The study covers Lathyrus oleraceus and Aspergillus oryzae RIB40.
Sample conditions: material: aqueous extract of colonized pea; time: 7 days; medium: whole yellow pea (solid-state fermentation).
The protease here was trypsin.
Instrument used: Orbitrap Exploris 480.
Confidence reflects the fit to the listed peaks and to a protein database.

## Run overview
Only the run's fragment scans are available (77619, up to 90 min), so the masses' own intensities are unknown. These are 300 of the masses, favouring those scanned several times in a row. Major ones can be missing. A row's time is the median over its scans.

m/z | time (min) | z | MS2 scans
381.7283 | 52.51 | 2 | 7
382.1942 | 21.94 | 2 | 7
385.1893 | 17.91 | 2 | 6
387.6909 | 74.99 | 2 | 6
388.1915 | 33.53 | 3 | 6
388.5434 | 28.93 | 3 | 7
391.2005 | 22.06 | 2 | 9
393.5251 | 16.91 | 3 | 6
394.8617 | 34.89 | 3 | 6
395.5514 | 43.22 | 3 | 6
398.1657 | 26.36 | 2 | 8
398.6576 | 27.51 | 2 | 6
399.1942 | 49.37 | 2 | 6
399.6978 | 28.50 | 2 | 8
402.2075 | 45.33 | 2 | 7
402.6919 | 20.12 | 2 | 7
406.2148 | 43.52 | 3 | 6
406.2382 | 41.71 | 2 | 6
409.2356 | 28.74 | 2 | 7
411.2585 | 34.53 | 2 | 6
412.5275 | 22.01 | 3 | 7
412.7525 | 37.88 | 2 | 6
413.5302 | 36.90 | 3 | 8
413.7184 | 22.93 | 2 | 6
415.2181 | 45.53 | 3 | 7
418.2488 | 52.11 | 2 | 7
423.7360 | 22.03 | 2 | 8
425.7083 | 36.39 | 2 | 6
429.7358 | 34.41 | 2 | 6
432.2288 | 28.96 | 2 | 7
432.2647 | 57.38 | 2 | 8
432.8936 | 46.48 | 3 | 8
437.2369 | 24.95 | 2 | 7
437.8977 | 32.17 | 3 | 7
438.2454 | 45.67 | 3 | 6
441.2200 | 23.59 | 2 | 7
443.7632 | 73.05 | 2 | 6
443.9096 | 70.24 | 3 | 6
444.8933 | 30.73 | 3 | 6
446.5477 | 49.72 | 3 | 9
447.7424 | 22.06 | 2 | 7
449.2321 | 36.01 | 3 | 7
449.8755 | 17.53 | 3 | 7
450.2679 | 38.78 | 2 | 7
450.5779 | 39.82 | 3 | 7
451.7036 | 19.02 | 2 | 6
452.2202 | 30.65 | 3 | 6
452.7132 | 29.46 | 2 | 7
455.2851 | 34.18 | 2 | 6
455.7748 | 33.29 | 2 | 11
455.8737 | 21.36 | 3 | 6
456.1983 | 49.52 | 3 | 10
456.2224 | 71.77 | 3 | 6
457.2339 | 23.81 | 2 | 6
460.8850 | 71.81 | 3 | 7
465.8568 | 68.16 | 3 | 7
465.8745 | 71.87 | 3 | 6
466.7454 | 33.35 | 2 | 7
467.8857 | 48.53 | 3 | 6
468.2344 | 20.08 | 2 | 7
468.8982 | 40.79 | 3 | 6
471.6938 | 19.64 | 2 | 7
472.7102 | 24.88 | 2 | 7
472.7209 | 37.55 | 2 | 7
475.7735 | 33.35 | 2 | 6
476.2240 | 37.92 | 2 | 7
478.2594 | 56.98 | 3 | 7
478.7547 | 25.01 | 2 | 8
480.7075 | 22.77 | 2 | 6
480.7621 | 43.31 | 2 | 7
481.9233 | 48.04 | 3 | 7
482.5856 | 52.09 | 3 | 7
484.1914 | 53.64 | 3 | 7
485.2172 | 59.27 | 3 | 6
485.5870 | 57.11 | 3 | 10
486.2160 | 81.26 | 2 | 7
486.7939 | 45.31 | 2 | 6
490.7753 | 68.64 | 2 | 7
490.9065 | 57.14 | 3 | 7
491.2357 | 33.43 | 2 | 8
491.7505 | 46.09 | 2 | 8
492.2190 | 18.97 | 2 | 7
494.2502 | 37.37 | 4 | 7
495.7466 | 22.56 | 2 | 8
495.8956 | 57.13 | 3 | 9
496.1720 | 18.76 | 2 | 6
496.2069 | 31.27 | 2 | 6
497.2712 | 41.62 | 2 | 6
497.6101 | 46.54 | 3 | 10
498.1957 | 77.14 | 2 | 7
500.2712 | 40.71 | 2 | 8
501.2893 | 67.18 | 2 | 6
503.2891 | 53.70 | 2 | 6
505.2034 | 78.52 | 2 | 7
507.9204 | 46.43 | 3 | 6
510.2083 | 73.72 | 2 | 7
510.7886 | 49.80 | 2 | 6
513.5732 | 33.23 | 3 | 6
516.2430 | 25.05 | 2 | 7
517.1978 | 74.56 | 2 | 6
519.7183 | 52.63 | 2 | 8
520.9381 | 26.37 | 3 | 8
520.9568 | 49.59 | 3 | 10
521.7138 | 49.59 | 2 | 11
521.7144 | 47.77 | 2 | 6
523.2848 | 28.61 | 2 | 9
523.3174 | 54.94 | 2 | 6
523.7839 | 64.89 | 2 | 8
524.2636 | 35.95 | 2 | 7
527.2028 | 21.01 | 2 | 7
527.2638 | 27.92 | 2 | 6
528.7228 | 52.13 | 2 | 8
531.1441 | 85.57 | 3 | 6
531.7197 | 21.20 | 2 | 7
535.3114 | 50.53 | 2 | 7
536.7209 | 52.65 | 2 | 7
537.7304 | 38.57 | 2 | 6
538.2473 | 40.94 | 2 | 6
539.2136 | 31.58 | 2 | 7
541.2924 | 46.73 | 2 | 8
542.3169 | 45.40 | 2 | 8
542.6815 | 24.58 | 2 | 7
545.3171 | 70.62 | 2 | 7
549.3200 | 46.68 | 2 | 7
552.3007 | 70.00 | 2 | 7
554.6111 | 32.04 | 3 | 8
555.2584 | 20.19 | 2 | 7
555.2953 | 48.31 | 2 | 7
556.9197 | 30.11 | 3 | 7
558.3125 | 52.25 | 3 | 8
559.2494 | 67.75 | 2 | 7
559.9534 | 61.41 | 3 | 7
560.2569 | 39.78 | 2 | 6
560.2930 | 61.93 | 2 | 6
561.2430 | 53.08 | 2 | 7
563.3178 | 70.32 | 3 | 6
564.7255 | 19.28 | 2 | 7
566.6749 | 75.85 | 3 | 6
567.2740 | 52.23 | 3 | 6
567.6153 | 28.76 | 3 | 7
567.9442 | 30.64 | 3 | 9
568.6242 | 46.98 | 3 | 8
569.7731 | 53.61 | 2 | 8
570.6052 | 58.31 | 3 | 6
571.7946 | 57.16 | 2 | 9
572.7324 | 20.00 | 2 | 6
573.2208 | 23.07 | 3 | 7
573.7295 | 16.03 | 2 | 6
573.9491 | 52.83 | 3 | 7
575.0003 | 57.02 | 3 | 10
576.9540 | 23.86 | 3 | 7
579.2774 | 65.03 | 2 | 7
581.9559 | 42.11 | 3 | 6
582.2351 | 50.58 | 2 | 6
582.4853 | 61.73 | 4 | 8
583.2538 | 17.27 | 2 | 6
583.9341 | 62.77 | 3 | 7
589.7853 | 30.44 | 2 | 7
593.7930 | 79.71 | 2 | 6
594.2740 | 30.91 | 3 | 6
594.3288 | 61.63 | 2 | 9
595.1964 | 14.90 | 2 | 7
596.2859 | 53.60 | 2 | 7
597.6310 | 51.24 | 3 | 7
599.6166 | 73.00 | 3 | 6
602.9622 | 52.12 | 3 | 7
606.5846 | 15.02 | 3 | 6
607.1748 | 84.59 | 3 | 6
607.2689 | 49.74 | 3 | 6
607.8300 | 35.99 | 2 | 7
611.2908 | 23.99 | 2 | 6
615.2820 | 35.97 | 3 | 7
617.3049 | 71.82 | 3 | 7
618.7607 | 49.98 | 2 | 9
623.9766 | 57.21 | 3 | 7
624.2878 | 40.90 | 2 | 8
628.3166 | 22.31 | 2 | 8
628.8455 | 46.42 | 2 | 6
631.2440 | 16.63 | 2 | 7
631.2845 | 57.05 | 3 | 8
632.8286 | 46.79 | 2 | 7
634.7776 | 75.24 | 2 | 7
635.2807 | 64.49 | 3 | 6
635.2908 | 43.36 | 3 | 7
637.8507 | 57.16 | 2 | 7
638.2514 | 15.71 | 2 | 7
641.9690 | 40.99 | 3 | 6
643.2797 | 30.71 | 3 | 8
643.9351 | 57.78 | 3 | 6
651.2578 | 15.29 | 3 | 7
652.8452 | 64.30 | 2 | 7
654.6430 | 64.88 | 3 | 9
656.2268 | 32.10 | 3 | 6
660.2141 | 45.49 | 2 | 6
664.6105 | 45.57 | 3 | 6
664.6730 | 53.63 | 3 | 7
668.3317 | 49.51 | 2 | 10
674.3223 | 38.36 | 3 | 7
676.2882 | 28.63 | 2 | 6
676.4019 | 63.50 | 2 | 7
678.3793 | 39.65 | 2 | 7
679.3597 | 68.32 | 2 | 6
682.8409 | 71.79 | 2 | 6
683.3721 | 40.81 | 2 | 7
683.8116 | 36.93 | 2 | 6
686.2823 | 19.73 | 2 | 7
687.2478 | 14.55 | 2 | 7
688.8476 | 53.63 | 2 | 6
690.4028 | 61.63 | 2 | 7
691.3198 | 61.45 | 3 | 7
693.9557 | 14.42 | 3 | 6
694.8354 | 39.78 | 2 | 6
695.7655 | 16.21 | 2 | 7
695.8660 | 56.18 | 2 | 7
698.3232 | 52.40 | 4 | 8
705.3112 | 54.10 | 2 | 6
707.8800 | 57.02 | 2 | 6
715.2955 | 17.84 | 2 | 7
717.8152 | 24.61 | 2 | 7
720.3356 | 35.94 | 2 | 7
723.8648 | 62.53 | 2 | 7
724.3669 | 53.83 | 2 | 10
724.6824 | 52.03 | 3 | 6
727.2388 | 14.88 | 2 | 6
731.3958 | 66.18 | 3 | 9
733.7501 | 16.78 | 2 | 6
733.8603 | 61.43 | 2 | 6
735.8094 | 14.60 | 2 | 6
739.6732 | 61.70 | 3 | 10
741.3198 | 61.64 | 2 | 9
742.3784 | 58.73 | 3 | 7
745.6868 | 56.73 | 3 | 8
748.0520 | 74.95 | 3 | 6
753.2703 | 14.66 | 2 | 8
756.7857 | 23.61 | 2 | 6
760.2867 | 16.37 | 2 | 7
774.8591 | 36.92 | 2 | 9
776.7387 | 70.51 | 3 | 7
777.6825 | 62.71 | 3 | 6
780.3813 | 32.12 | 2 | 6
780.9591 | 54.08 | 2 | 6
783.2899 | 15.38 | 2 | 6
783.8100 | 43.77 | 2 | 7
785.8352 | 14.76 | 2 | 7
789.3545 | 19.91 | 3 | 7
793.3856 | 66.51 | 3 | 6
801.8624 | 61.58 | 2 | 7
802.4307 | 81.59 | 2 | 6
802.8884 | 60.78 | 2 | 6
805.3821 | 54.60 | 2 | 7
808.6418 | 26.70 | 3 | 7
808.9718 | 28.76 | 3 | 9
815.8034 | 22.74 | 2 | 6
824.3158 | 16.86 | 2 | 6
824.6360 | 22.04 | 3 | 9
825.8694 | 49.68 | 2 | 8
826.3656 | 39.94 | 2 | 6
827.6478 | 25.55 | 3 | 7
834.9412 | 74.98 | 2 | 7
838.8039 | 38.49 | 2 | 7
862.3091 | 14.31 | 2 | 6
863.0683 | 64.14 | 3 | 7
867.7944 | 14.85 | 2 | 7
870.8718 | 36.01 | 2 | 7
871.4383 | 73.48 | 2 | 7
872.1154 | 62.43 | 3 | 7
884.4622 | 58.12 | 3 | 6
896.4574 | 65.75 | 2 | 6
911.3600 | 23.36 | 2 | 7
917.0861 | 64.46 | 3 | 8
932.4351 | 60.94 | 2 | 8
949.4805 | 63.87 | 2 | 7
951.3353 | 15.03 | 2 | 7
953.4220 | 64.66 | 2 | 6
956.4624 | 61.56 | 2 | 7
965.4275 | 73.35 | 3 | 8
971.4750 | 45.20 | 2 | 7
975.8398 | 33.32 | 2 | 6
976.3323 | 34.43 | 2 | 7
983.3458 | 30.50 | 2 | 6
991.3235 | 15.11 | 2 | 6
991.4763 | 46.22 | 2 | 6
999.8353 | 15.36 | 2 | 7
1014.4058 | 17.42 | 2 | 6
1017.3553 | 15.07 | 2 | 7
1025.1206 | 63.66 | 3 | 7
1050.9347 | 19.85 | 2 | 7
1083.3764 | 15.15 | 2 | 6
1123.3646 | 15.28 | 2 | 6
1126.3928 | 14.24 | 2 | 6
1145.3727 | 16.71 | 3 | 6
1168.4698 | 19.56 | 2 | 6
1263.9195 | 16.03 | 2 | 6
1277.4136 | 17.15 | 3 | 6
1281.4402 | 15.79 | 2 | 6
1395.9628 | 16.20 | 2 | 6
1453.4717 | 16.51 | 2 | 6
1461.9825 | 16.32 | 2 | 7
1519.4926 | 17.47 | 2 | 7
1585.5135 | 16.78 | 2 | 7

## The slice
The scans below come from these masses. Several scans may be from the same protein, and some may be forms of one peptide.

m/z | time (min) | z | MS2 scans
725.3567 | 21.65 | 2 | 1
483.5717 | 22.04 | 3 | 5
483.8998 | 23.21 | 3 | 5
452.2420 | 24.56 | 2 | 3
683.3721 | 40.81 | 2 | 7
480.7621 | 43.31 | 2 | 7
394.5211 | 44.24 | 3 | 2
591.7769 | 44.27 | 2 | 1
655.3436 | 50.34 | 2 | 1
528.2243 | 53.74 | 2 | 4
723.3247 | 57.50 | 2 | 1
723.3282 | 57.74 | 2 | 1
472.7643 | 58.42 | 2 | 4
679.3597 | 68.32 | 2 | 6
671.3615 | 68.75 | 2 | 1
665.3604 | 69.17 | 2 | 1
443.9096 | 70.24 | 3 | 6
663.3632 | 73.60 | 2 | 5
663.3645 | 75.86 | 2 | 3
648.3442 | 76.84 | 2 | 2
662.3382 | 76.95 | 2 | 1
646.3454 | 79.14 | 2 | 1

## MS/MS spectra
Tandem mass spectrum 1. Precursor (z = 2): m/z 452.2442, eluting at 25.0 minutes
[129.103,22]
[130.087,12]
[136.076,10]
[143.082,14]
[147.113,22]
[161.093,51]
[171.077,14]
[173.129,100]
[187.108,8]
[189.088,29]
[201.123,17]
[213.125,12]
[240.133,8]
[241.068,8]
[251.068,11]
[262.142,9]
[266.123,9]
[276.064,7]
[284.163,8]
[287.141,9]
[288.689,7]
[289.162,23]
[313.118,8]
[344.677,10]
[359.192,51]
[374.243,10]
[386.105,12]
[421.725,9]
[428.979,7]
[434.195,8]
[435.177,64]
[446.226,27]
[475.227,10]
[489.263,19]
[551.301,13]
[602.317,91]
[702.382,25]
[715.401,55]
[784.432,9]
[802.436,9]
Identified fragments:
m/z 147.113: y_1
m/z 262.142: y_2
m/z 446.226: y_4
m/z 602.317: y_6
m/z 715.401: y_7
m/z 802.436: y_8
m/z 189.088: b_2
m/z 359.192: b_4
m/z 129.103: y_1-H2O
m/z 130.087: y_1-NH3
m/z 171.077: b_2-H2O
m/z 284.163: b_3-H2O
m/z 161.093: a_2
m/z 173.129: internal SL-CO
m/z 187.108: internal VS
m/z 201.123: internal SL
Top hit: TSLGVSPDK, confident, 99%
Protein: DNA, SC102 (AO090102000079, Q2UB76)

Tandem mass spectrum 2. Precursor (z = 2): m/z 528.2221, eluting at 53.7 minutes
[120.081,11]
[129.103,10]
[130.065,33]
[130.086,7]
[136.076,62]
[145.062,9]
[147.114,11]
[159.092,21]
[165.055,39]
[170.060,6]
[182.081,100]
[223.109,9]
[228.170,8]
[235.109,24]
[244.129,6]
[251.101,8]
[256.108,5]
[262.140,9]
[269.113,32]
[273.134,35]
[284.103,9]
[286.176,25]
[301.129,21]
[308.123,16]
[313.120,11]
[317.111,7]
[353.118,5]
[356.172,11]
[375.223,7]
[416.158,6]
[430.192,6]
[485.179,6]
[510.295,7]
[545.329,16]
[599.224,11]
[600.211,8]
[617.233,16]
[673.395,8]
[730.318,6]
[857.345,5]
Identified fragments:
m/z 182.081: y_1
m/z 269.113: y_2
m/z 301.129: b_2
m/z 416.158: b_3
m/z 617.233: b_5
m/z 730.318: b_6
m/z 251.101: y_2-H2O
m/z 308.123: y_3-H2O
m/z 284.103: b_2-NH3
m/z 485.179: b_4-H2O
m/z 599.224: b_5-H2O
m/z 600.211: b_5-NH3
m/z 857.345: b_8-NH3
m/z 273.134: a_2
m/z 145.062: internal GS
m/z 317.111: internal DSN
m/z 430.192: internal DSNI
m/z 136.076: imm Y
m/z 159.092: imm W
Top hit: NWDSNIGSY, confident, 99%
Protein: DNA, SC102 (AO090102000079, Q2UB76)

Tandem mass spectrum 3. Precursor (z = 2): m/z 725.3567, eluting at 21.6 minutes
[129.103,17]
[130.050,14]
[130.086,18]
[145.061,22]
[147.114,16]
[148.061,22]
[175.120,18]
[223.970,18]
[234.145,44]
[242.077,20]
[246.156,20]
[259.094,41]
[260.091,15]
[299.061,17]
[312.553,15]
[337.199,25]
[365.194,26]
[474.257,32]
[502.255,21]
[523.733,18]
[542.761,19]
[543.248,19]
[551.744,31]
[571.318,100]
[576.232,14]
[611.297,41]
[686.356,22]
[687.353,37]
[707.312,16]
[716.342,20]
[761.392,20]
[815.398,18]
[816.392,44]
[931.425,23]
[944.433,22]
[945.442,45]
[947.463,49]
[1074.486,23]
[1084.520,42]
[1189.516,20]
Identified fragments:
m/z 147.114: y_1
m/z 234.145: y_2
m/z 761.392: y_7
m/z 947.463: y_8
m/z 1084.520: y_9
m/z 542.761: y_9++
m/z 611.297: y_10++
m/z 365.194: b_4
m/z 502.255: b_5
m/z 931.425: b_8
m/z 551.744: b_10++
m/z 129.103: y_1-H2O
m/z 130.086: y_1-NH3
m/z 687.353: y_12-H2O++
m/z 337.199: a_4
m/z 474.257: a_5
m/z 716.342: parent-NH3++
m/z 576.232: internal HHWD
Top hit: GAVHHWDQNGLSK as its M+1 isotope, confident, 99%
Protein: DNA, SC102 (AO090102000079, Q2UB76)

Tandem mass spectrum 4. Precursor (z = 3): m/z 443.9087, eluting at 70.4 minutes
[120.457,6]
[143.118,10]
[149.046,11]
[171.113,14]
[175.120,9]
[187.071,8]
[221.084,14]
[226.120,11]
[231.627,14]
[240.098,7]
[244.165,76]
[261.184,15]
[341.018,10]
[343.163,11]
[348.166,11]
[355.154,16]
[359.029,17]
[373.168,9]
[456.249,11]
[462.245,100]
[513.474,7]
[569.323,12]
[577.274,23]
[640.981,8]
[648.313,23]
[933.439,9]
Identified fragments:
m/z 175.120: y_1
m/z 462.245: y_3
m/z 231.627: y_3++
m/z 577.274: y_4
m/z 648.313: y_5
m/z 933.439: y_8
m/z 171.113: b_2
m/z 569.323: b_6
m/z 348.166: y_2-NH3
m/z 143.118: a_2
m/z 187.071: internal AD
Top hit: VAIIDGLADPW(+3.99)R, probable, 90%
Protein: DNA, SC102 (AO090102000079, Q2UB76)

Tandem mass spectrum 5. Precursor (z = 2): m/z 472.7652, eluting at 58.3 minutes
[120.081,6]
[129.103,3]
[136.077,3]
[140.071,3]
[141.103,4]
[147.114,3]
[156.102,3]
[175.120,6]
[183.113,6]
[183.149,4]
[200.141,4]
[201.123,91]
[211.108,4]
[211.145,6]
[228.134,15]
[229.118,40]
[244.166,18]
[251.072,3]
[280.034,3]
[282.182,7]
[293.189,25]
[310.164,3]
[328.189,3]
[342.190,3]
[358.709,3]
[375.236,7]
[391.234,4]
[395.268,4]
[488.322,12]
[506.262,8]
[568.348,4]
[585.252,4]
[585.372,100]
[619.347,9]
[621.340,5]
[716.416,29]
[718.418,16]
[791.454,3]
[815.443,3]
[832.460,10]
Identified fragments:
m/z 175.120: y_1
m/z 375.236: y_3
m/z 488.322: y_4
m/z 585.372: y_5
m/z 293.189: y_5++
m/z 716.416: y_6
m/z 358.709: y_6++
m/z 229.118: b_2
m/z 568.348: y_5-NH3
m/z 211.108: b_2-H2O
m/z 201.123: a_2
m/z 183.149: internal PL-CO
m/z 211.145: internal PL
Top hit: DIMPLISR, confident, 99%
Protein: DNA, SC102 (AO090102000079, Q2UB76)
Probable co-eluting peptide: LNVIDFPK, charge 2, m/z 473.27; its peaks: y_1 147.114, b_2 228.134, y_2 244.166, y_3 391.234, y_4 506.262, y_5 619.347, y_6 718.418, y_7 832.460

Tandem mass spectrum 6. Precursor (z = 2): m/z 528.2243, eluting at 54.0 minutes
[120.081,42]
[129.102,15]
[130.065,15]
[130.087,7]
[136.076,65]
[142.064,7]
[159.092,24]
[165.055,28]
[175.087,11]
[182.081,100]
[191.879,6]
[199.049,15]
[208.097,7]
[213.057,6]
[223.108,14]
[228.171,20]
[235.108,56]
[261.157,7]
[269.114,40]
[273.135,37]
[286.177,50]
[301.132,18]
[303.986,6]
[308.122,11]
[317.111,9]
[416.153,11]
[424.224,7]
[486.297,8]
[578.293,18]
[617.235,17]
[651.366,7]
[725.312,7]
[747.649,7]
The same precursor as scan 2 and at about the same time. Recurring here: scan 2's b_2, b_3, b_5, y_1 and y_2.
Identified fragments:
m/z 182.081: y_1
m/z 269.114: y_2
m/z 301.132: b_2
m/z 416.153: b_3
m/z 617.235: b_5
m/z 308.122: y_3-H2O
m/z 273.135: a_2
m/z 317.111: internal DSN
m/z 136.076: imm Y
m/z 159.092: imm W
Top hit: NWDSNIGSY, confident, 99%
Protein: DNA, SC102 (AO090102000079, Q2UB76)

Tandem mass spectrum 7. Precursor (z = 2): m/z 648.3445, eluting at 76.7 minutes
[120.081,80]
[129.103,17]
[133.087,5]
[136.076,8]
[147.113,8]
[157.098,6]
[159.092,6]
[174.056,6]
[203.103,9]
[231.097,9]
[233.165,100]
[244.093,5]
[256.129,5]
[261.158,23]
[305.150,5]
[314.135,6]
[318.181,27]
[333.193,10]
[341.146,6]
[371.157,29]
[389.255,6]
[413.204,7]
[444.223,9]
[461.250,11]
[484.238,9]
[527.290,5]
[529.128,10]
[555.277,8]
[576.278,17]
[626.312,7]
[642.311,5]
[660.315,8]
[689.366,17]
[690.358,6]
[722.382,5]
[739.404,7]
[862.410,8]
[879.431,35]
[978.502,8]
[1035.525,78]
Identified fragments:
m/z 147.113: y_1
m/z 333.193: y_2
m/z 461.250: y_3
m/z 576.278: y_4
m/z 689.366: y_5
m/z 879.431: y_6
m/z 978.502: y_7
m/z 1035.525: y_8
m/z 261.158: b_2
m/z 318.181: b_3
m/z 129.103: y_1-H2O
m/z 444.223: y_3-NH3
m/z 862.410: y_6-NH3
m/z 233.165: a_2
m/z 157.098: internal GV
m/z 244.093: internal DQ
m/z 120.081: imm F
m/z 159.092: imm W
Top hit: FIGVW(+3.99)LDQWK, probable, 90%
Protein: DNA, SC102 (AO090102000079, Q2UB76)

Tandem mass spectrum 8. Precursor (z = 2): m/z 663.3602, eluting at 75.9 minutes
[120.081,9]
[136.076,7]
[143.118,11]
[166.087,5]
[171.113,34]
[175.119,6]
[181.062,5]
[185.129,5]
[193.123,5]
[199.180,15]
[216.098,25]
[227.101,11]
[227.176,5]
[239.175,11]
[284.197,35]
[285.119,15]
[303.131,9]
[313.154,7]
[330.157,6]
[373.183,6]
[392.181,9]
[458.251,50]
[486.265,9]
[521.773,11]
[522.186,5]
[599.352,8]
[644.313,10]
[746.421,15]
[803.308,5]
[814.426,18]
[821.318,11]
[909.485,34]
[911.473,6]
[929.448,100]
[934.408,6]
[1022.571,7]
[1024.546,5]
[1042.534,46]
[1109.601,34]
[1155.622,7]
Relative to scan 4, this peptide measures about 4.00 Da lighter. The peaks in common include scan 4's b_2 and y_1. Shifted by that mass: that scan's y_3 to 458.251, y_5 to 644.313, y_8 to 929.448.
Identified fragments:
m/z 175.119: y_1
m/z 458.251: y_3
m/z 644.313: y_5
m/z 814.426: y_7
m/z 929.448: y_8
m/z 1042.534: y_9
m/z 521.773: y_9++
m/z 1155.622: y_10
m/z 171.113: b_2
m/z 284.197: b_3
m/z 143.118: a_2
m/z 185.129: internal AI
m/z 199.180: internal II-CO
m/z 227.176: internal II
Top hit: VAIIDGLADPWR, confident, 99%
Protein: DNA, SC102 (AO090102000079, Q2UB76)

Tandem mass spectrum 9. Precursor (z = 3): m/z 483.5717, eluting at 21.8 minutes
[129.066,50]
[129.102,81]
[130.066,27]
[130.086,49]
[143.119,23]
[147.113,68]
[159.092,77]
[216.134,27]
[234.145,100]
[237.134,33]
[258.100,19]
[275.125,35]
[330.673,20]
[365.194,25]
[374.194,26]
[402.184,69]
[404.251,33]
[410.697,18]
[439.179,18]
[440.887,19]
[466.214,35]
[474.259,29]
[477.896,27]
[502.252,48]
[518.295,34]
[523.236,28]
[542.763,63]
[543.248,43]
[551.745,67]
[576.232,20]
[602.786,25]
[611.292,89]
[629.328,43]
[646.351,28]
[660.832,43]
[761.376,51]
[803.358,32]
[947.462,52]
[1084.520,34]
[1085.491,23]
Identified fragments:
m/z 147.113: y_1
m/z 234.145: y_2
m/z 404.251: y_4
m/z 518.295: y_5
m/z 646.351: y_6
m/z 761.376: y_7
m/z 947.462: y_8
m/z 1084.520: y_9
m/z 542.763: y_9++
m/z 611.292: y_10++
m/z 660.832: y_11++
m/z 440.887: y_11+++
m/z 129.066: b_2
m/z 365.194: b_4
m/z 502.252: b_5
m/z 803.358: b_7
m/z 402.184: b_7++
m/z 466.214: b_8++
m/z 523.236: b_9++
m/z 551.745: b_10++
m/z 129.102: y_1-H2O
m/z 130.086: y_1-NH3
m/z 216.134: y_2-H2O
m/z 629.328: y_6-NH3
m/z 474.259: a_5
m/z 477.896: parent-NH3+++
m/z 237.134: internal VH
m/z 275.125: internal HH
m/z 374.194: internal VHH
m/z 576.232: internal HHWD
m/z 159.092: imm W
Top hit: GAVHHWDQNGLSK, confident, 99%
Protein: DNA, SC102 (AO090102000079, Q2UB76)

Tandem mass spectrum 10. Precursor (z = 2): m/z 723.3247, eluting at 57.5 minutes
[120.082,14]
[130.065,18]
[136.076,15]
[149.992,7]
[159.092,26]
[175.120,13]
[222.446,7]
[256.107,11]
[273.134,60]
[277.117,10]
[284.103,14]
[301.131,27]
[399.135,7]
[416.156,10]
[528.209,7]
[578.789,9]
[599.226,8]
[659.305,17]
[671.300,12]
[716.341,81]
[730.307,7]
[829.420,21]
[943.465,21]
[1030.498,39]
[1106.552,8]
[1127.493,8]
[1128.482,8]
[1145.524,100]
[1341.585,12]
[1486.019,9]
Relative to scan 6, this peptide measures about 390.20 Da heavier. The peaks in common include that scan's b_2 and b_3. Shifted by that mass: scan 6's y_2 to 659.305 (y_5 here).
Identified fragments:
m/z 175.120: y_1
m/z 659.305: y_5
m/z 716.341: y_6
m/z 829.420: y_7
m/z 943.465: y_8
m/z 1030.498: y_9
m/z 1145.524: y_10
m/z 301.131: b_2
m/z 416.156: b_3
m/z 730.307: b_6
m/z 1128.482: y_10-NH3
m/z 284.103: b_2-NH3
m/z 399.135: b_3-NH3
m/z 599.226: b_5-H2O
m/z 273.134: a_2
m/z 120.082: imm F
m/z 136.076: imm Y
m/z 159.092: imm W
Top hit: NWDSNIGSYSFR, confident, 99%
Protein: DNA, SC102 (AO090102000079, Q2UB76)

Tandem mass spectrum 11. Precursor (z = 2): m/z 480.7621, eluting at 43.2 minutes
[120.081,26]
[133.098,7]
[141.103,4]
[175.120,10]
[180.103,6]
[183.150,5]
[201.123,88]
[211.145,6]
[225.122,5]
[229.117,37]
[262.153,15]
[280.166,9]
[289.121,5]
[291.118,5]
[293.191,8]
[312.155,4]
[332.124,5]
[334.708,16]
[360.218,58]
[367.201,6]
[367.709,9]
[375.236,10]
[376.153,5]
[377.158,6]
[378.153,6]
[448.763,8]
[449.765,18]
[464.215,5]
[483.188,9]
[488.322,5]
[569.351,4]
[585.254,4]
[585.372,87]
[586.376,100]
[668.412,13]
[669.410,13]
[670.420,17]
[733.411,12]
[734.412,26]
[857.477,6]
Relative to scan 5, the neutral mass is about 15.99 Da heavier. The peaks in common include scan 5's b_2, y_1, y_3, y_4, y_5 and y_5++.
Identified fragments:
m/z 175.120: y_1
m/z 262.153: y_2
m/z 375.236: y_3
m/z 488.322: y_4
m/z 585.372: y_5
m/z 293.191: y_5++
m/z 229.117: b_2
m/z 376.153: b_3
m/z 668.412: y_6-CH4SO
m/z 312.155: b_3-CH4SO
m/z 201.123: a_2
m/z 448.763: parent-CH4SO++
Top hit: DIM(+15.99)PLISR, confident, 99%
Protein: DNA, SC102 (AO090102000079, Q2UB76)

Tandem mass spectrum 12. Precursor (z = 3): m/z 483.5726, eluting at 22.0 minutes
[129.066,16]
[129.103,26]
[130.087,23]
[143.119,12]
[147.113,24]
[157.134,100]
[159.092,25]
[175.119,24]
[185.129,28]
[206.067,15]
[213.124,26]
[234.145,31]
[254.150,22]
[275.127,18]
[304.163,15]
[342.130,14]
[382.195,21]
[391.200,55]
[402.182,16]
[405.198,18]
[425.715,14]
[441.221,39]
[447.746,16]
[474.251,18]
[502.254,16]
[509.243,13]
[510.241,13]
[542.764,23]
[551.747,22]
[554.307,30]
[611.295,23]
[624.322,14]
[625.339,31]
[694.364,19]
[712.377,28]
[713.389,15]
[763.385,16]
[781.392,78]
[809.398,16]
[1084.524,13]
The same precursor as scan 9 and at about the same time. The peaks in common include scan 9's b_5, b_7++, b_10++, y_1, y_2, y_9, y_9++ and y_10++.
Identified fragments:
m/z 147.113: y_1
m/z 234.145: y_2
m/z 1084.524: y_9
m/z 542.764: y_9++
m/z 611.295: y_10++
m/z 129.066: b_2
m/z 502.254: b_5
m/z 402.182: b_7++
m/z 551.747: b_10++
m/z 129.103: y_1-H2O
m/z 130.087: y_1-NH3
m/z 159.092: imm W
Top hit: GAVHHWDQNGLSK, confident, 99%
Protein: DNA, SC102 (AO090102000079, Q2UB76)

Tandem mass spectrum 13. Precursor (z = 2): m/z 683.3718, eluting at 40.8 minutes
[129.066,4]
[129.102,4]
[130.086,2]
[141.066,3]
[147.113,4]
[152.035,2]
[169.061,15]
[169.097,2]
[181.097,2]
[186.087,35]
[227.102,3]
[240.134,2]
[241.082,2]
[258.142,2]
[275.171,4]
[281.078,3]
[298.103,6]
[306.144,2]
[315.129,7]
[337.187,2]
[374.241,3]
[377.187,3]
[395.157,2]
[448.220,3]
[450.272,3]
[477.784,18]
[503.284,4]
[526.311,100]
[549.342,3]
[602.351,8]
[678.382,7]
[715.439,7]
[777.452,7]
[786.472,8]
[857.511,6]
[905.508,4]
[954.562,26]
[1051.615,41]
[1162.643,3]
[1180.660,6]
Identified fragments:
m/z 147.113: y_1
m/z 275.171: y_2
m/z 374.241: y_3
m/z 503.284: y_4
m/z 602.351: y_5
m/z 715.439: y_6
m/z 786.472: y_7
m/z 857.511: y_8
m/z 954.562: y_9
m/z 477.784: y_9++
m/z 1051.615: y_10
m/z 526.311: y_10++
m/z 1180.660: y_11
m/z 186.087: b_2
m/z 315.129: b_3
m/z 129.102: y_1-H2O
m/z 130.086: y_1-NH3
m/z 258.142: y_2-NH3
m/z 1162.643: y_11-H2O
m/z 169.061: b_2-NH3
m/z 298.103: b_3-NH3
m/z 395.157: b_4-NH3
m/z 169.097: internal PA
m/z 227.102: internal EP
m/z 240.134: internal PAA
m/z 337.187: internal PPAA
m/z 450.272: internal PPAAI
m/z 549.342: internal PPAAIV
Top hit: GQEPPAAIVEVQK, confident, 99%
Protein: DNA, SC102 (AO090102000079, Q2UB76)

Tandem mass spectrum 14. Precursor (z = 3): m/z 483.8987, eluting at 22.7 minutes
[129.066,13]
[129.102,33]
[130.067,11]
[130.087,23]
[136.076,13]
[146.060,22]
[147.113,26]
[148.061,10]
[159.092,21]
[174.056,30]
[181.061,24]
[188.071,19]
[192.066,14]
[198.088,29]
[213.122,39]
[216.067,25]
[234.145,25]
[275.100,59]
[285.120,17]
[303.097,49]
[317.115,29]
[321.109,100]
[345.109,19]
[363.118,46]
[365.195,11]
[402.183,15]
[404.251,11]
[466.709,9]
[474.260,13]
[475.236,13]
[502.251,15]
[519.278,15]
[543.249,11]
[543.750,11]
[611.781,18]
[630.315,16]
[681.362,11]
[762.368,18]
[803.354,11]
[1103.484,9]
Against scan 12, this peptide measures about 0.98 Da heavier. Shared peaks include that scan's b_2, b_5, b_7++, y_1 and y_2. Moved by the same mass, divided by the ion's charge: that scan's y_9++ to 543.249, y_10++ to 611.781.
Identified fragments:
m/z 147.113: y_1
m/z 234.145: y_2
m/z 404.251: y_4
m/z 519.278: y_5
m/z 762.368: y_7
m/z 543.249: y_9++
m/z 611.781: y_10++
m/z 129.066: b_2
m/z 365.195: b_4
m/z 502.251: b_5
m/z 803.354: b_7
m/z 402.183: b_7++
m/z 1103.484: b_10
m/z 129.102: y_1-H2O
m/z 130.087: y_1-NH3
m/z 630.315: y_6-NH3
m/z 474.260: a_5
m/z 159.092: imm W
m/z 543.750: y_9++ isotope
Top hit: GAVHHWDQN(+0.98)GLSK, confident, 99%
Protein: DNA, SC102 (AO090102000079, Q2UB76)

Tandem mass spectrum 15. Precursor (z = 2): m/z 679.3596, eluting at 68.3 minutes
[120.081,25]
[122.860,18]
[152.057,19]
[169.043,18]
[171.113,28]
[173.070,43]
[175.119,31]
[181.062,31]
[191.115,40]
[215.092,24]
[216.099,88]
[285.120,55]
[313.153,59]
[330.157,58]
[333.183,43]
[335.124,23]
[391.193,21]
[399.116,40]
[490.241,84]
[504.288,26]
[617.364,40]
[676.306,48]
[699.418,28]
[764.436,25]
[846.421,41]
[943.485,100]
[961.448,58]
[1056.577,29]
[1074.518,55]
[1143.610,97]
Against scan 8, this peptide measures about 32.00 Da heavier. Recurring here: scan 8's b_2 and y_1. Moved by the same mass: scan 8's y_3 to 490.241, y_5 to 676.306, y_9 to 1074.518.
Identified fragments:
m/z 175.119: y_1
m/z 490.241: y_3
m/z 676.306: y_5
m/z 1074.518: y_9
m/z 171.113: b_2
Top hit: VAIIDGLADPW(+31.99)R, probable, 90%
Protein: DNA, SC102 (AO090102000079, Q2UB76)

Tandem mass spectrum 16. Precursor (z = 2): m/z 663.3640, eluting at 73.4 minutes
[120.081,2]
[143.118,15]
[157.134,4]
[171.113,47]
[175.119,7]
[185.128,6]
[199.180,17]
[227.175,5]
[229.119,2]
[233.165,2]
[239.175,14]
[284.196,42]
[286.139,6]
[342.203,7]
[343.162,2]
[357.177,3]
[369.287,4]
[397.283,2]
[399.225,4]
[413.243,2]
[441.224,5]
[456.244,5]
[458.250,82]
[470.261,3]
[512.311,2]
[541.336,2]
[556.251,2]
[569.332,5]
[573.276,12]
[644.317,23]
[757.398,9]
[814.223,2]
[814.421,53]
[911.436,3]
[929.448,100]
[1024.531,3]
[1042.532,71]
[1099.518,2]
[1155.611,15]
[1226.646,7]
The same precursor as scan 8, but 2 min earlier. Recurring here: that scan's b_3, y_1, y_3, y_5, y_7, y_8, y_9 and y_10.
Identified fragments:
m/z 175.119: y_1
m/z 458.250: y_3
m/z 573.276: y_4
m/z 644.317: y_5
m/z 757.398: y_6
m/z 814.421: y_7
m/z 929.448: y_8
m/z 1042.532: y_9
m/z 1155.611: y_10
m/z 1226.646: y_11
m/z 171.113: b_2
m/z 284.196: b_3
m/z 397.283: b_4
m/z 512.311: b_5
m/z 569.332: b_6
m/z 441.224: y_3-NH3
m/z 556.251: y_4-NH3
m/z 911.436: y_8-H2O
m/z 1024.531: y_9-H2O
m/z 143.118: a_2
m/z 369.287: a_4
m/z 541.336: a_6
m/z 157.134: internal AI-CO
m/z 185.128: internal AI
m/z 199.180: internal II-CO
m/z 227.175: internal II
m/z 229.119: internal ID
m/z 286.139: internal IDG
m/z 342.203: internal IID
m/z 357.177: internal DGLA
m/z 399.225: internal IIDG
Top hit: VAIIDGLADPWR, confident, 99%
Protein: DNA, SC102 (AO090102000079, Q2UB76)

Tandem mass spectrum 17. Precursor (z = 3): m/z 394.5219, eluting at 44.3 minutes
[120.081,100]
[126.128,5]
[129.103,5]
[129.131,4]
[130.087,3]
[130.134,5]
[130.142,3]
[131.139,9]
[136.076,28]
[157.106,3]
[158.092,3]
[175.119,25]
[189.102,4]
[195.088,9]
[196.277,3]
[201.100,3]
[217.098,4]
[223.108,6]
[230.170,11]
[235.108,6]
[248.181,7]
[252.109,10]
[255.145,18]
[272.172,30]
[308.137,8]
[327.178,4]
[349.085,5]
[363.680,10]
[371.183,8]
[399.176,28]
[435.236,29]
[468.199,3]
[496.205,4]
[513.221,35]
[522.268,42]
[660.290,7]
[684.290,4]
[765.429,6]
Identified fragments:
m/z 175.119: y_1
m/z 272.172: y_2
m/z 435.236: y_3
m/z 522.268: y_4
m/z 195.088: b_2
m/z 252.109: b_3
m/z 399.176: b_4
m/z 513.221: b_5
m/z 660.290: b_6
m/z 158.092: y_1-NH3
m/z 255.145: y_2-NH3
m/z 371.183: a_4
m/z 217.098: internal FS-H2O
m/z 235.108: internal FS
m/z 120.081: imm F
m/z 136.076: imm Y
Top hit: HGGFNFSYPR, confident, 99%
Protein: DNA, SC102 (AO090102000079, Q2UB76)

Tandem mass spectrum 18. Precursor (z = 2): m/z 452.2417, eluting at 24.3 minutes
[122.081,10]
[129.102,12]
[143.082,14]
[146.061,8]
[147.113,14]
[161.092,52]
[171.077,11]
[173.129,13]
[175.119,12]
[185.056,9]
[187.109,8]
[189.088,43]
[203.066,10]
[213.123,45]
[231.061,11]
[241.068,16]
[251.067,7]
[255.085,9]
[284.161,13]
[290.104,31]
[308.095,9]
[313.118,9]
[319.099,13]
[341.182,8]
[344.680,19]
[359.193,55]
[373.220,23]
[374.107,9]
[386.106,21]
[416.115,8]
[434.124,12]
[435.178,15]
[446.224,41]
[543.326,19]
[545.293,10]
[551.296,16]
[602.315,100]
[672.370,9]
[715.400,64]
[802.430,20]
Same precursor as scan 1. Recurring here: scan 1's b_2, b_4, y_1, y_4, y_6, y_7 and y_8.
Identified fragments:
m/z 147.113: y_1
m/z 446.224: y_4
m/z 602.315: y_6
m/z 715.400: y_7
m/z 802.430: y_8
m/z 189.088: b_2
m/z 359.193: b_4
m/z 545.293: b_6
m/z 129.102: y_1-H2O
m/z 171.077: b_2-H2O
m/z 284.161: b_3-H2O
m/z 341.182: b_4-H2O
m/z 161.092: a_2
m/z 187.109: internal VS
Top hit: TSLGVSPDK, confident, 99%
Protein: DNA, SC102 (AO090102000079, Q2UB76)

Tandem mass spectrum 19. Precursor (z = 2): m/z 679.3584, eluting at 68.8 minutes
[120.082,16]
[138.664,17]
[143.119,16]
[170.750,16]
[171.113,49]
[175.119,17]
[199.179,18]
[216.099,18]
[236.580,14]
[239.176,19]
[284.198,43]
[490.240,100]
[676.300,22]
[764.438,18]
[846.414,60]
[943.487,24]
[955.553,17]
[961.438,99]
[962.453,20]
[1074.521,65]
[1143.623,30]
The same precursor as scan 15. Recurring here: scan 15's b_2, y_1, y_3, y_5 and y_9.
Identified fragments:
m/z 175.119: y_1
m/z 490.240: y_3
m/z 676.300: y_5
m/z 846.414: y_7
m/z 961.438: y_8
m/z 1074.521: y_9
m/z 171.113: b_2
m/z 284.198: b_3
m/z 143.119: a_2
Top hit: VAIIDGLADPW(+31.99)R, probable, 90%
Protein: DNA, SC102 (AO090102000079, Q2UB76)

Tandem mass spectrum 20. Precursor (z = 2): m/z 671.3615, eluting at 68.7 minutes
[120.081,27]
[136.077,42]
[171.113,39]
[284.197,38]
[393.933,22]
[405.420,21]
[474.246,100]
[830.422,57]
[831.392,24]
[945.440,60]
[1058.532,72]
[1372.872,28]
Identified fragments:
m/z 474.246: y_3
m/z 830.422: y_7
m/z 945.440: y_8
m/z 1058.532: y_9
m/z 171.113: b_2
m/z 284.197: b_3
Top hit: VAIIDGLADPW(+15.99)R, unlikely, 35% or other, likely, 65%
Protein: DNA, SC102 (AO090102000079, Q2UB76), if the peptide is right

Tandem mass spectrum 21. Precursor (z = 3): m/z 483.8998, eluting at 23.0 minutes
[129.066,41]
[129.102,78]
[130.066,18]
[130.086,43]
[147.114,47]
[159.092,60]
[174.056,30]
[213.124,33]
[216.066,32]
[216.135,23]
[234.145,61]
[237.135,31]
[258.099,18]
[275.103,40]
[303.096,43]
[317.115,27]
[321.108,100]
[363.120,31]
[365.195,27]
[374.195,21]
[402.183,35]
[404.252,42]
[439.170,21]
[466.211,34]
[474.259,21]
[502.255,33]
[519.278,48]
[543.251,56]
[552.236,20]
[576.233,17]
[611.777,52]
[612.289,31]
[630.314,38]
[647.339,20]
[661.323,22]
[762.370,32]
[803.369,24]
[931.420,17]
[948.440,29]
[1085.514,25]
The same precursor as scan 14 and at about the same time. Shared peaks include scan 14's b_7++, y_1, y_2, y_4, y_5, y_7, y_9++ and y_10++.
Identified fragments:
m/z 147.114: y_1
m/z 234.145: y_2
m/z 404.252: y_4
m/z 519.278: y_5
m/z 647.339: y_6
m/z 762.370: y_7
m/z 948.440: y_8
m/z 1085.514: y_9
m/z 543.251: y_9++
m/z 611.777: y_10++
m/z 661.323: y_11++
m/z 129.066: b_2
m/z 365.195: b_4
m/z 502.255: b_5
m/z 803.369: b_7
m/z 402.183: b_7++
m/z 931.420: b_8
m/z 466.211: b_8++
m/z 552.236: b_10++
m/z 129.102: y_1-H2O
m/z 130.086: y_1-NH3
m/z 216.135: y_2-H2O
m/z 630.314: y_6-NH3
m/z 474.259: a_5
m/z 237.135: internal VH
m/z 374.195: internal VHH
m/z 576.233: internal HHWD
m/z 159.092: imm W
Top hit: GAVHHWDQN(+0.98)GLSK, confident, 99%
Protein: DNA, SC102 (AO090102000079, Q2UB76)

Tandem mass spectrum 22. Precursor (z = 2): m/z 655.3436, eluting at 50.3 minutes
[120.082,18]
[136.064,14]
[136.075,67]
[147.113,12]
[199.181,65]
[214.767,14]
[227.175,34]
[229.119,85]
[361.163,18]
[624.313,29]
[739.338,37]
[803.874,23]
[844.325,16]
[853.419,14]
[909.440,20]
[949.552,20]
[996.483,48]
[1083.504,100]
Identified fragments:
m/z 624.313: y_5
m/z 739.338: y_6
m/z 909.440: y_8
m/z 996.483: y_9
m/z 1083.504: y_10
m/z 227.175: b_2
m/z 361.163: y_6-H2O++
m/z 199.181: a_2
m/z 229.119: internal LD
m/z 120.082: imm F
Top hit: LLSSGLDSFQSR, probable, 90%
Protein: DNA, SC102 (AO090102000079, Q2UB76)

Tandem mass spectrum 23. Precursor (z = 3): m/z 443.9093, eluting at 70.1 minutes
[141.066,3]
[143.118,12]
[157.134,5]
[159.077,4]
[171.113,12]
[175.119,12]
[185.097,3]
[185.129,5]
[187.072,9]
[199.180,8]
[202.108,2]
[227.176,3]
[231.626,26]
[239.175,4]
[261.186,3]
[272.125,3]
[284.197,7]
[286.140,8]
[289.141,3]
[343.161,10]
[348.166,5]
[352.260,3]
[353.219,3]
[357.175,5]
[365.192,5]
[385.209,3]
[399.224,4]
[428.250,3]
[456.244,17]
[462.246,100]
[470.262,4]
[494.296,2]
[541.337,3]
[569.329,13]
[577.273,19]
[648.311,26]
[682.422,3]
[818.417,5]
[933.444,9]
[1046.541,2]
The same precursor as scan 4 and at about the same time. Recurring here: that scan's b_2, b_6, y_1, y_3, y_3++, y_4, y_5 and y_8.
Identified fragments:
m/z 175.119: y_1
m/z 365.192: y_2
m/z 462.246: y_3
m/z 231.626: y_3++
m/z 577.273: y_4
m/z 289.141: y_4++
m/z 648.311: y_5
m/z 818.417: y_7
m/z 933.444: y_8
m/z 171.113: b_2
m/z 284.197: b_3
m/z 569.329: b_6
m/z 682.422: b_7
m/z 348.166: y_2-NH3
m/z 494.296: b_5-H2O
m/z 143.118: a_2
m/z 541.337: a_6
m/z 157.134: internal AI-CO
m/z 159.077: internal AD-CO
m/z 185.129: internal AI
m/z 187.072: internal AD
m/z 199.180: internal II-CO
m/z 227.176: internal II
m/z 286.140: internal IDG
m/z 357.175: internal DGLA
m/z 399.224: internal IIDG
Top hit: VAIIDGLADPW(+3.99)R, probable, 90%
Protein: DNA, SC102 (AO090102000079, Q2UB76)

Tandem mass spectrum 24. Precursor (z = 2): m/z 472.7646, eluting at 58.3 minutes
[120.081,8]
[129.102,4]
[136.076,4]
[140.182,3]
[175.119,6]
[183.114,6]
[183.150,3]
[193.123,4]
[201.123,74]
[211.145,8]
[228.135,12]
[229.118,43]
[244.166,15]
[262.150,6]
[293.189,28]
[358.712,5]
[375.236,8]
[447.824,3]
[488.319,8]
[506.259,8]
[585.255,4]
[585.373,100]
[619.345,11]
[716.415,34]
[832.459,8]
The same precursor as scan 5 and at about the same time. Shared peaks include that scan's b_2, y_1, y_3, y_4, y_5, y_5++, y_6 and y_6++.
Identified fragments:
m/z 175.119: y_1
m/z 262.150: y_2
m/z 375.236: y_3
m/z 488.319: y_4
m/z 585.373: y_5
m/z 293.189: y_5++
m/z 716.415: y_6
m/z 358.712: y_6++
m/z 229.118: b_2
m/z 201.123: a_2
m/z 183.150: internal PL-CO
m/z 211.145: internal PL
Top hit: DIMPLISR, confident, 99%
Protein: DNA, SC102 (AO090102000079, Q2UB76)

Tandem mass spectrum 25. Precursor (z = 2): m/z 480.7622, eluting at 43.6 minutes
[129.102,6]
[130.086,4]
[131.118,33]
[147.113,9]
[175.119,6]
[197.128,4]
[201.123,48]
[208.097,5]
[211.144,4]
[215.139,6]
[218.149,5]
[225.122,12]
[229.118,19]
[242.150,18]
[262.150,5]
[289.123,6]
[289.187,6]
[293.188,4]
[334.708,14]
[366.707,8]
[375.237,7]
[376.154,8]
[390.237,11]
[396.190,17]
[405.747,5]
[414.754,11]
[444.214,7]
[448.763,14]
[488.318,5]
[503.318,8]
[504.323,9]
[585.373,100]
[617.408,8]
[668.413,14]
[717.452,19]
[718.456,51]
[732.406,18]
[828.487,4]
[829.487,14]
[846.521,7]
The same precursor as scan 11 and at about the same time. The peaks in common include scan 11's b_2, b_3, y_1, y_2, y_3, y_4, y_5 and y_5++.
Identified fragments:
m/z 175.119: y_1
m/z 262.150: y_2
m/z 375.237: y_3
m/z 488.318: y_4
m/z 585.373: y_5
m/z 293.188: y_5++
m/z 732.406: y_6
m/z 366.707: y_6++
m/z 229.118: b_2
m/z 376.154: b_3
m/z 668.413: y_6-CH4SO
m/z 334.708: y_6-CH4SO++
m/z 201.123: a_2
m/z 448.763: parent-CH4SO++
m/z 211.144: internal PL
Top hit: DIM(+15.99)PLISR, confident, 99%
Protein: DNA, SC102 (AO090102000079, Q2UB76)
Probable co-eluting peptide: LQTLLTAAK, charge 2, m/z 479.80; its peaks: y_1 147.113, y_2 218.149, b_2 242.150, y_3 289.187, y_4 390.237, y_5 503.318, y_7 717.452

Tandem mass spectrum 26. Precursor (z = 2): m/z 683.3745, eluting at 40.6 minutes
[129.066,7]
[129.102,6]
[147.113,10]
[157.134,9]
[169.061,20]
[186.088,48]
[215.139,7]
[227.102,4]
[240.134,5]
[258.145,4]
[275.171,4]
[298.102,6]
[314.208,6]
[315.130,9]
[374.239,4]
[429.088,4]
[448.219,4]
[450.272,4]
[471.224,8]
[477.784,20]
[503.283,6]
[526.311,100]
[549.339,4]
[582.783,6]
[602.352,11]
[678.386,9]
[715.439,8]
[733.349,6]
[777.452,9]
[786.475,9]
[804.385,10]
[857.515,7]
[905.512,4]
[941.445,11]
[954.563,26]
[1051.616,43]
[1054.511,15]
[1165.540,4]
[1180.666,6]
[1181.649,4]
The same precursor as scan 13 and at about the same time. Shared peaks include scan 13's y_6, y_7, y_8, y_9, y_9++, y_10, y_10++ and y_11.
Identified fragments:
m/z 147.113: y_1
m/z 275.171: y_2
m/z 374.239: y_3
m/z 503.283: y_4
m/z 602.352: y_5
m/z 715.439: y_6
m/z 786.475: y_7
m/z 857.515: y_8
m/z 954.563: y_9
m/z 477.784: y_9++
m/z 1051.616: y_10
m/z 526.311: y_10++
m/z 1180.666: y_11
m/z 186.088: b_2
m/z 315.130: b_3
m/z 129.102: y_1-H2O
m/z 258.145: y_2-NH3
m/z 169.061: b_2-NH3
m/z 298.102: b_3-NH3
m/z 227.102: internal EP
m/z 240.134: internal PAA
m/z 450.272: internal PPAAI
m/z 549.339: internal PPAAIV
Top hit: GQEPPAAIVEVQK, confident, 99%
Protein: DNA, SC102 (AO090102000079, Q2UB76)

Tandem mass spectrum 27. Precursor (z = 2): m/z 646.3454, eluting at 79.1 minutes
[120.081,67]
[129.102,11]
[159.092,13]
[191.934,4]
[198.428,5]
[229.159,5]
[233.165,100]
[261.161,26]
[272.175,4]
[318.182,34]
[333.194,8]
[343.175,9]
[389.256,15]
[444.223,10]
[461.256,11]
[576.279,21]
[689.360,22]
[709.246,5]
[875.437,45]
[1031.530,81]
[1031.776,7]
Compared with scan 7, this peptide measures about 4.00 Da lighter. Shared peaks include scan 7's b_2, b_3, y_2, y_3, y_4 and y_5. Moved by the same mass: that scan's y_6 to 875.437, y_8 to 1031.530.
Identified fragments:
m/z 333.194: y_2
m/z 461.256: y_3
m/z 576.279: y_4
m/z 689.360: y_5
m/z 875.437: y_6
m/z 1031.530: y_8
m/z 261.161: b_2
m/z 318.182: b_3
m/z 129.102: y_1-H2O
m/z 444.223: y_3-NH3
m/z 233.165: a_2
m/z 343.175: internal GVW
m/z 120.081: imm F
m/z 159.092: imm W
Top hit: FIGVWLDQWK, confident, 99%
Protein: DNA, SC102 (AO090102000079, Q2UB76)

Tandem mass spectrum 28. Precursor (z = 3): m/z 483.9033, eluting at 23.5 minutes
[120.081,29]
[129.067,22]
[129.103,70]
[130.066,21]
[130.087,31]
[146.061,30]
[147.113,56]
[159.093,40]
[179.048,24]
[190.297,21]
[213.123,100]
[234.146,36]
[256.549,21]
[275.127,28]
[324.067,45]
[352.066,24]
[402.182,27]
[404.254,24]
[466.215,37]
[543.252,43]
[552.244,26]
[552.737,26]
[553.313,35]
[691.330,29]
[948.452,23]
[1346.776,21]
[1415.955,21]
The same precursor as scan 21. Shared peaks include that scan's b_7++, b_8++, b_10++, y_1, y_2, y_4, y_8 and y_9++.
Identified fragments:
m/z 147.113: y_1
m/z 234.146: y_2
m/z 404.254: y_4
m/z 948.452: y_8
m/z 543.252: y_9++
m/z 129.067: b_2
m/z 402.182: b_7++
m/z 466.215: b_8++
m/z 552.244: b_10++
m/z 129.103: y_1-H2O
m/z 130.087: y_1-NH3
m/z 275.127: internal HH
m/z 159.093: imm W
Top hit: GAVHHWDQN(+0.98)GLSK, probable, 90%
Protein: DNA, SC102 (AO090102000079, Q2UB76)

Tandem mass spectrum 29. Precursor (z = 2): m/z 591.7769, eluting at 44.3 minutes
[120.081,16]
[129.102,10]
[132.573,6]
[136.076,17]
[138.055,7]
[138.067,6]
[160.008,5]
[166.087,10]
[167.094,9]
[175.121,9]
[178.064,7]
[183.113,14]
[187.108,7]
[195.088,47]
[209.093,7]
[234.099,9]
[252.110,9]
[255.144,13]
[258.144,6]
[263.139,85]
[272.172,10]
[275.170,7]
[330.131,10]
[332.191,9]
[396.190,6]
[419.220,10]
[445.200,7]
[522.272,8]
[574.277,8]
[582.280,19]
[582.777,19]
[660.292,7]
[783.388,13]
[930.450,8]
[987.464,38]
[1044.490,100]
Identified fragments:
m/z 175.121: y_1
m/z 272.172: y_2
m/z 522.272: y_4
m/z 783.388: y_6
m/z 930.450: y_7
m/z 987.464: y_8
m/z 1044.490: y_9
m/z 195.088: b_2
m/z 252.110: b_3
m/z 660.292: b_6
m/z 255.144: y_2-NH3
m/z 234.099: b_3-H2O
m/z 167.094: a_2
m/z 582.280: parent-H2O++
m/z 120.081: imm F
m/z 136.076: imm Y
m/z 582.777: parent-H2O++ isotope
Top hit: HGGFNFSYPR as its M+1 isotope, confident, 99%
Protein: DNA, SC102 (AO090102000079, Q2UB76)

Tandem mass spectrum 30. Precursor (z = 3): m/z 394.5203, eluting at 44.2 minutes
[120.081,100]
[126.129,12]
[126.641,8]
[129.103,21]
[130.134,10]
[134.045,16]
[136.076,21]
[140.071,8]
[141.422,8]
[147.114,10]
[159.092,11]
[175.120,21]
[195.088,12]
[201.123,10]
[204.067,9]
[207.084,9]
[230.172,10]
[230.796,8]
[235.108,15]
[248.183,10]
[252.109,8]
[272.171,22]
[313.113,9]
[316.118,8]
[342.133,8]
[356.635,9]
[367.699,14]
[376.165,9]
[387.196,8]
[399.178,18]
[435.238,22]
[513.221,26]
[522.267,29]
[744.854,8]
The same precursor as scan 17 and at about the same time. Recurring here: scan 17's b_2, b_3, b_4, b_5, y_1, y_2, y_3 and y_4.
Identified fragments:
m/z 175.120: y_1
m/z 272.171: y_2
m/z 435.238: y_3
m/z 522.267: y_4
m/z 195.088: b_2
m/z 252.109: b_3
m/z 399.178: b_4
m/z 513.221: b_5
m/z 235.108: internal FS
m/z 120.081: imm F
m/z 136.076: imm Y
Top hit: HGGFNFSYPR, confident, 99%
Protein: DNA, SC102 (AO090102000079, Q2UB76)

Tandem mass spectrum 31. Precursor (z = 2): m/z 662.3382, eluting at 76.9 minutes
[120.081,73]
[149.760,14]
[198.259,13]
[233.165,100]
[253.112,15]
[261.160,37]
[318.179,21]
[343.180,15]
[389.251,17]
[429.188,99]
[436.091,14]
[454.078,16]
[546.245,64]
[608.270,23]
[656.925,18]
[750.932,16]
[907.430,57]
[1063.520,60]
Identified fragments:
m/z 608.270: y_4
m/z 907.430: y_6
m/z 1063.520: y_8
m/z 261.160: b_2
m/z 318.179: b_3
m/z 233.165: a_2
m/z 120.081: imm F
Top hit: FIGVWLDQW(+31.99)K, unlikely, 35% or other, likely, 65%
Protein: DNA, SC102 (AO090102000079, Q2UB76), if the peptide is right

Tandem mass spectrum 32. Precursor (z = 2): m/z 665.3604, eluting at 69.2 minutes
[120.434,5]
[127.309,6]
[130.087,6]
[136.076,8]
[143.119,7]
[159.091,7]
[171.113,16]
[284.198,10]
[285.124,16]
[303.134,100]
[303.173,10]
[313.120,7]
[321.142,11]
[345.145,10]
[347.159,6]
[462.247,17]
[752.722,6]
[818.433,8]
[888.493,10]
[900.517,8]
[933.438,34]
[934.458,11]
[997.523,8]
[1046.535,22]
Identified fragments:
m/z 462.247: y_3
m/z 933.438: y_8
m/z 1046.535: y_9
m/z 171.113: b_2
m/z 284.198: b_3
m/z 143.119: a_2
m/z 159.091: imm W
Top hit: VAIIDGLADPW(+3.99)R, possible, 40% or other, possible, 60%
Protein: DNA, SC102 (AO090102000079, Q2UB76), if the peptide is right

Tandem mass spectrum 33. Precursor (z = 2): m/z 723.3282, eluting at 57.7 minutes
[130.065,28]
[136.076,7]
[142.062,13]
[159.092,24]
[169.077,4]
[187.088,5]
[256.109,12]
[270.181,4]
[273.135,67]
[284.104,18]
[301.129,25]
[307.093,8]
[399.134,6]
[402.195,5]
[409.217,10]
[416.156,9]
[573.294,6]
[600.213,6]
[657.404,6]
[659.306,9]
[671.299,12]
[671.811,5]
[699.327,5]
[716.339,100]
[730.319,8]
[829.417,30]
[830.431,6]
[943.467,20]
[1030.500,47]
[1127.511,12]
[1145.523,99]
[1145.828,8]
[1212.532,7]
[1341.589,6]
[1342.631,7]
The same precursor as scan 10 and at about the same time. Recurring here: scan 10's b_3, b_6, y_5, y_6, y_7, y_8, y_9 and y_10.
Identified fragments:
m/z 409.217: y_3
m/z 659.306: y_5
m/z 716.339: y_6
m/z 829.417: y_7
m/z 943.467: y_8
m/z 1030.500: y_9
m/z 1145.523: y_10
m/z 301.129: b_2
m/z 416.156: b_3
m/z 730.319: b_6
m/z 1127.511: y_10-H2O
m/z 284.104: b_2-NH3
m/z 399.134: b_3-NH3
m/z 600.213: b_5-NH3
m/z 273.135: a_2
m/z 136.076: imm Y
m/z 159.092: imm W
Top hit: NWDSNIGSYSFR, confident, 99%
Protein: DNA, SC102 (AO090102000079, Q2UB76)

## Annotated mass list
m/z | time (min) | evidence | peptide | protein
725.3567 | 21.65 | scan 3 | GAVHHWDQNGLSK as its M+1 isotope | DNA, SC102 (Q2UB76)
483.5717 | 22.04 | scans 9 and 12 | GAVHHWDQNGLSK | DNA, SC102 (Q2UB76)
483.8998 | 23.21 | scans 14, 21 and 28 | GAVHHWDQN(+0.98)GLSK | DNA, SC102 (Q2UB76)
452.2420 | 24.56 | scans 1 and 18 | TSLGVSPDK | DNA, SC102 (Q2UB76)
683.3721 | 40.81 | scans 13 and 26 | GQEPPAAIVEVQK | DNA, SC102 (Q2UB76)
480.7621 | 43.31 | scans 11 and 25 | DIM(+15.99)PLISR | DNA, SC102 (Q2UB76)
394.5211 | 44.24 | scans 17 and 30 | HGGFNFSYPR | DNA, SC102 (Q2UB76)
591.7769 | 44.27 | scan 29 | HGGFNFSYPR as its M+1 isotope | DNA, SC102 (Q2UB76)
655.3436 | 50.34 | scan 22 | LLSSGLDSFQSR | DNA, SC102 (Q2UB76)
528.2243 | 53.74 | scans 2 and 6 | NWDSNIGSY | DNA, SC102 (Q2UB76)
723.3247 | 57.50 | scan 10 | NWDSNIGSYSFR | DNA, SC102 (Q2UB76)
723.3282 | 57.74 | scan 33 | NWDSNIGSYSFR | DNA, SC102 (Q2UB76)
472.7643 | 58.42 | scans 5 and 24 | DIMPLISR | DNA, SC102 (Q2UB76)
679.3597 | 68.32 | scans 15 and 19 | VAIIDGLADPW(+31.99)R | DNA, SC102 (Q2UB76)
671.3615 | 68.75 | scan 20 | VAIIDGLADPW(+15.99)R (only a guess) | DNA, SC102 (Q2UB76), if the peptide is right
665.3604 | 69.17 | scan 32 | VAIIDGLADPW(+3.99)R (only a guess) | DNA, SC102 (Q2UB76), if the peptide is right
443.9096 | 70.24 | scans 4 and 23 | VAIIDGLADPW(+3.99)R | DNA, SC102 (Q2UB76)
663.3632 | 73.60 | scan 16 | VAIIDGLADPWR | DNA, SC102 (Q2UB76)
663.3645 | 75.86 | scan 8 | VAIIDGLADPWR | DNA, SC102 (Q2UB76)
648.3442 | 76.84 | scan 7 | FIGVW(+3.99)LDQWK | DNA, SC102 (Q2UB76)
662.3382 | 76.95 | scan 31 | FIGVWLDQW(+31.99)K (only a guess) | DNA, SC102 (Q2UB76), if the peptide is right
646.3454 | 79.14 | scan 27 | FIGVWLDQWK | DNA, SC102 (Q2UB76)

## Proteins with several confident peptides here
- Scans 1, 2, 3, 4, 5, 6, 7, 8, 9, 10, 11, 12, 13, 14, 15, 16, 17, 18, 19, 21, 22, 23, 24, 25, 26, 27, 28, 29, 30 and 33: 10 peptides of DNA, SC102 (AO090102000079, Q2UB76). These scans cover residues 272-280, 288-311, 413-420, 449-470, 506-518, 524-536 and 541-550 of its 573 residues. Scans 20, 31 and 32 may belong here too.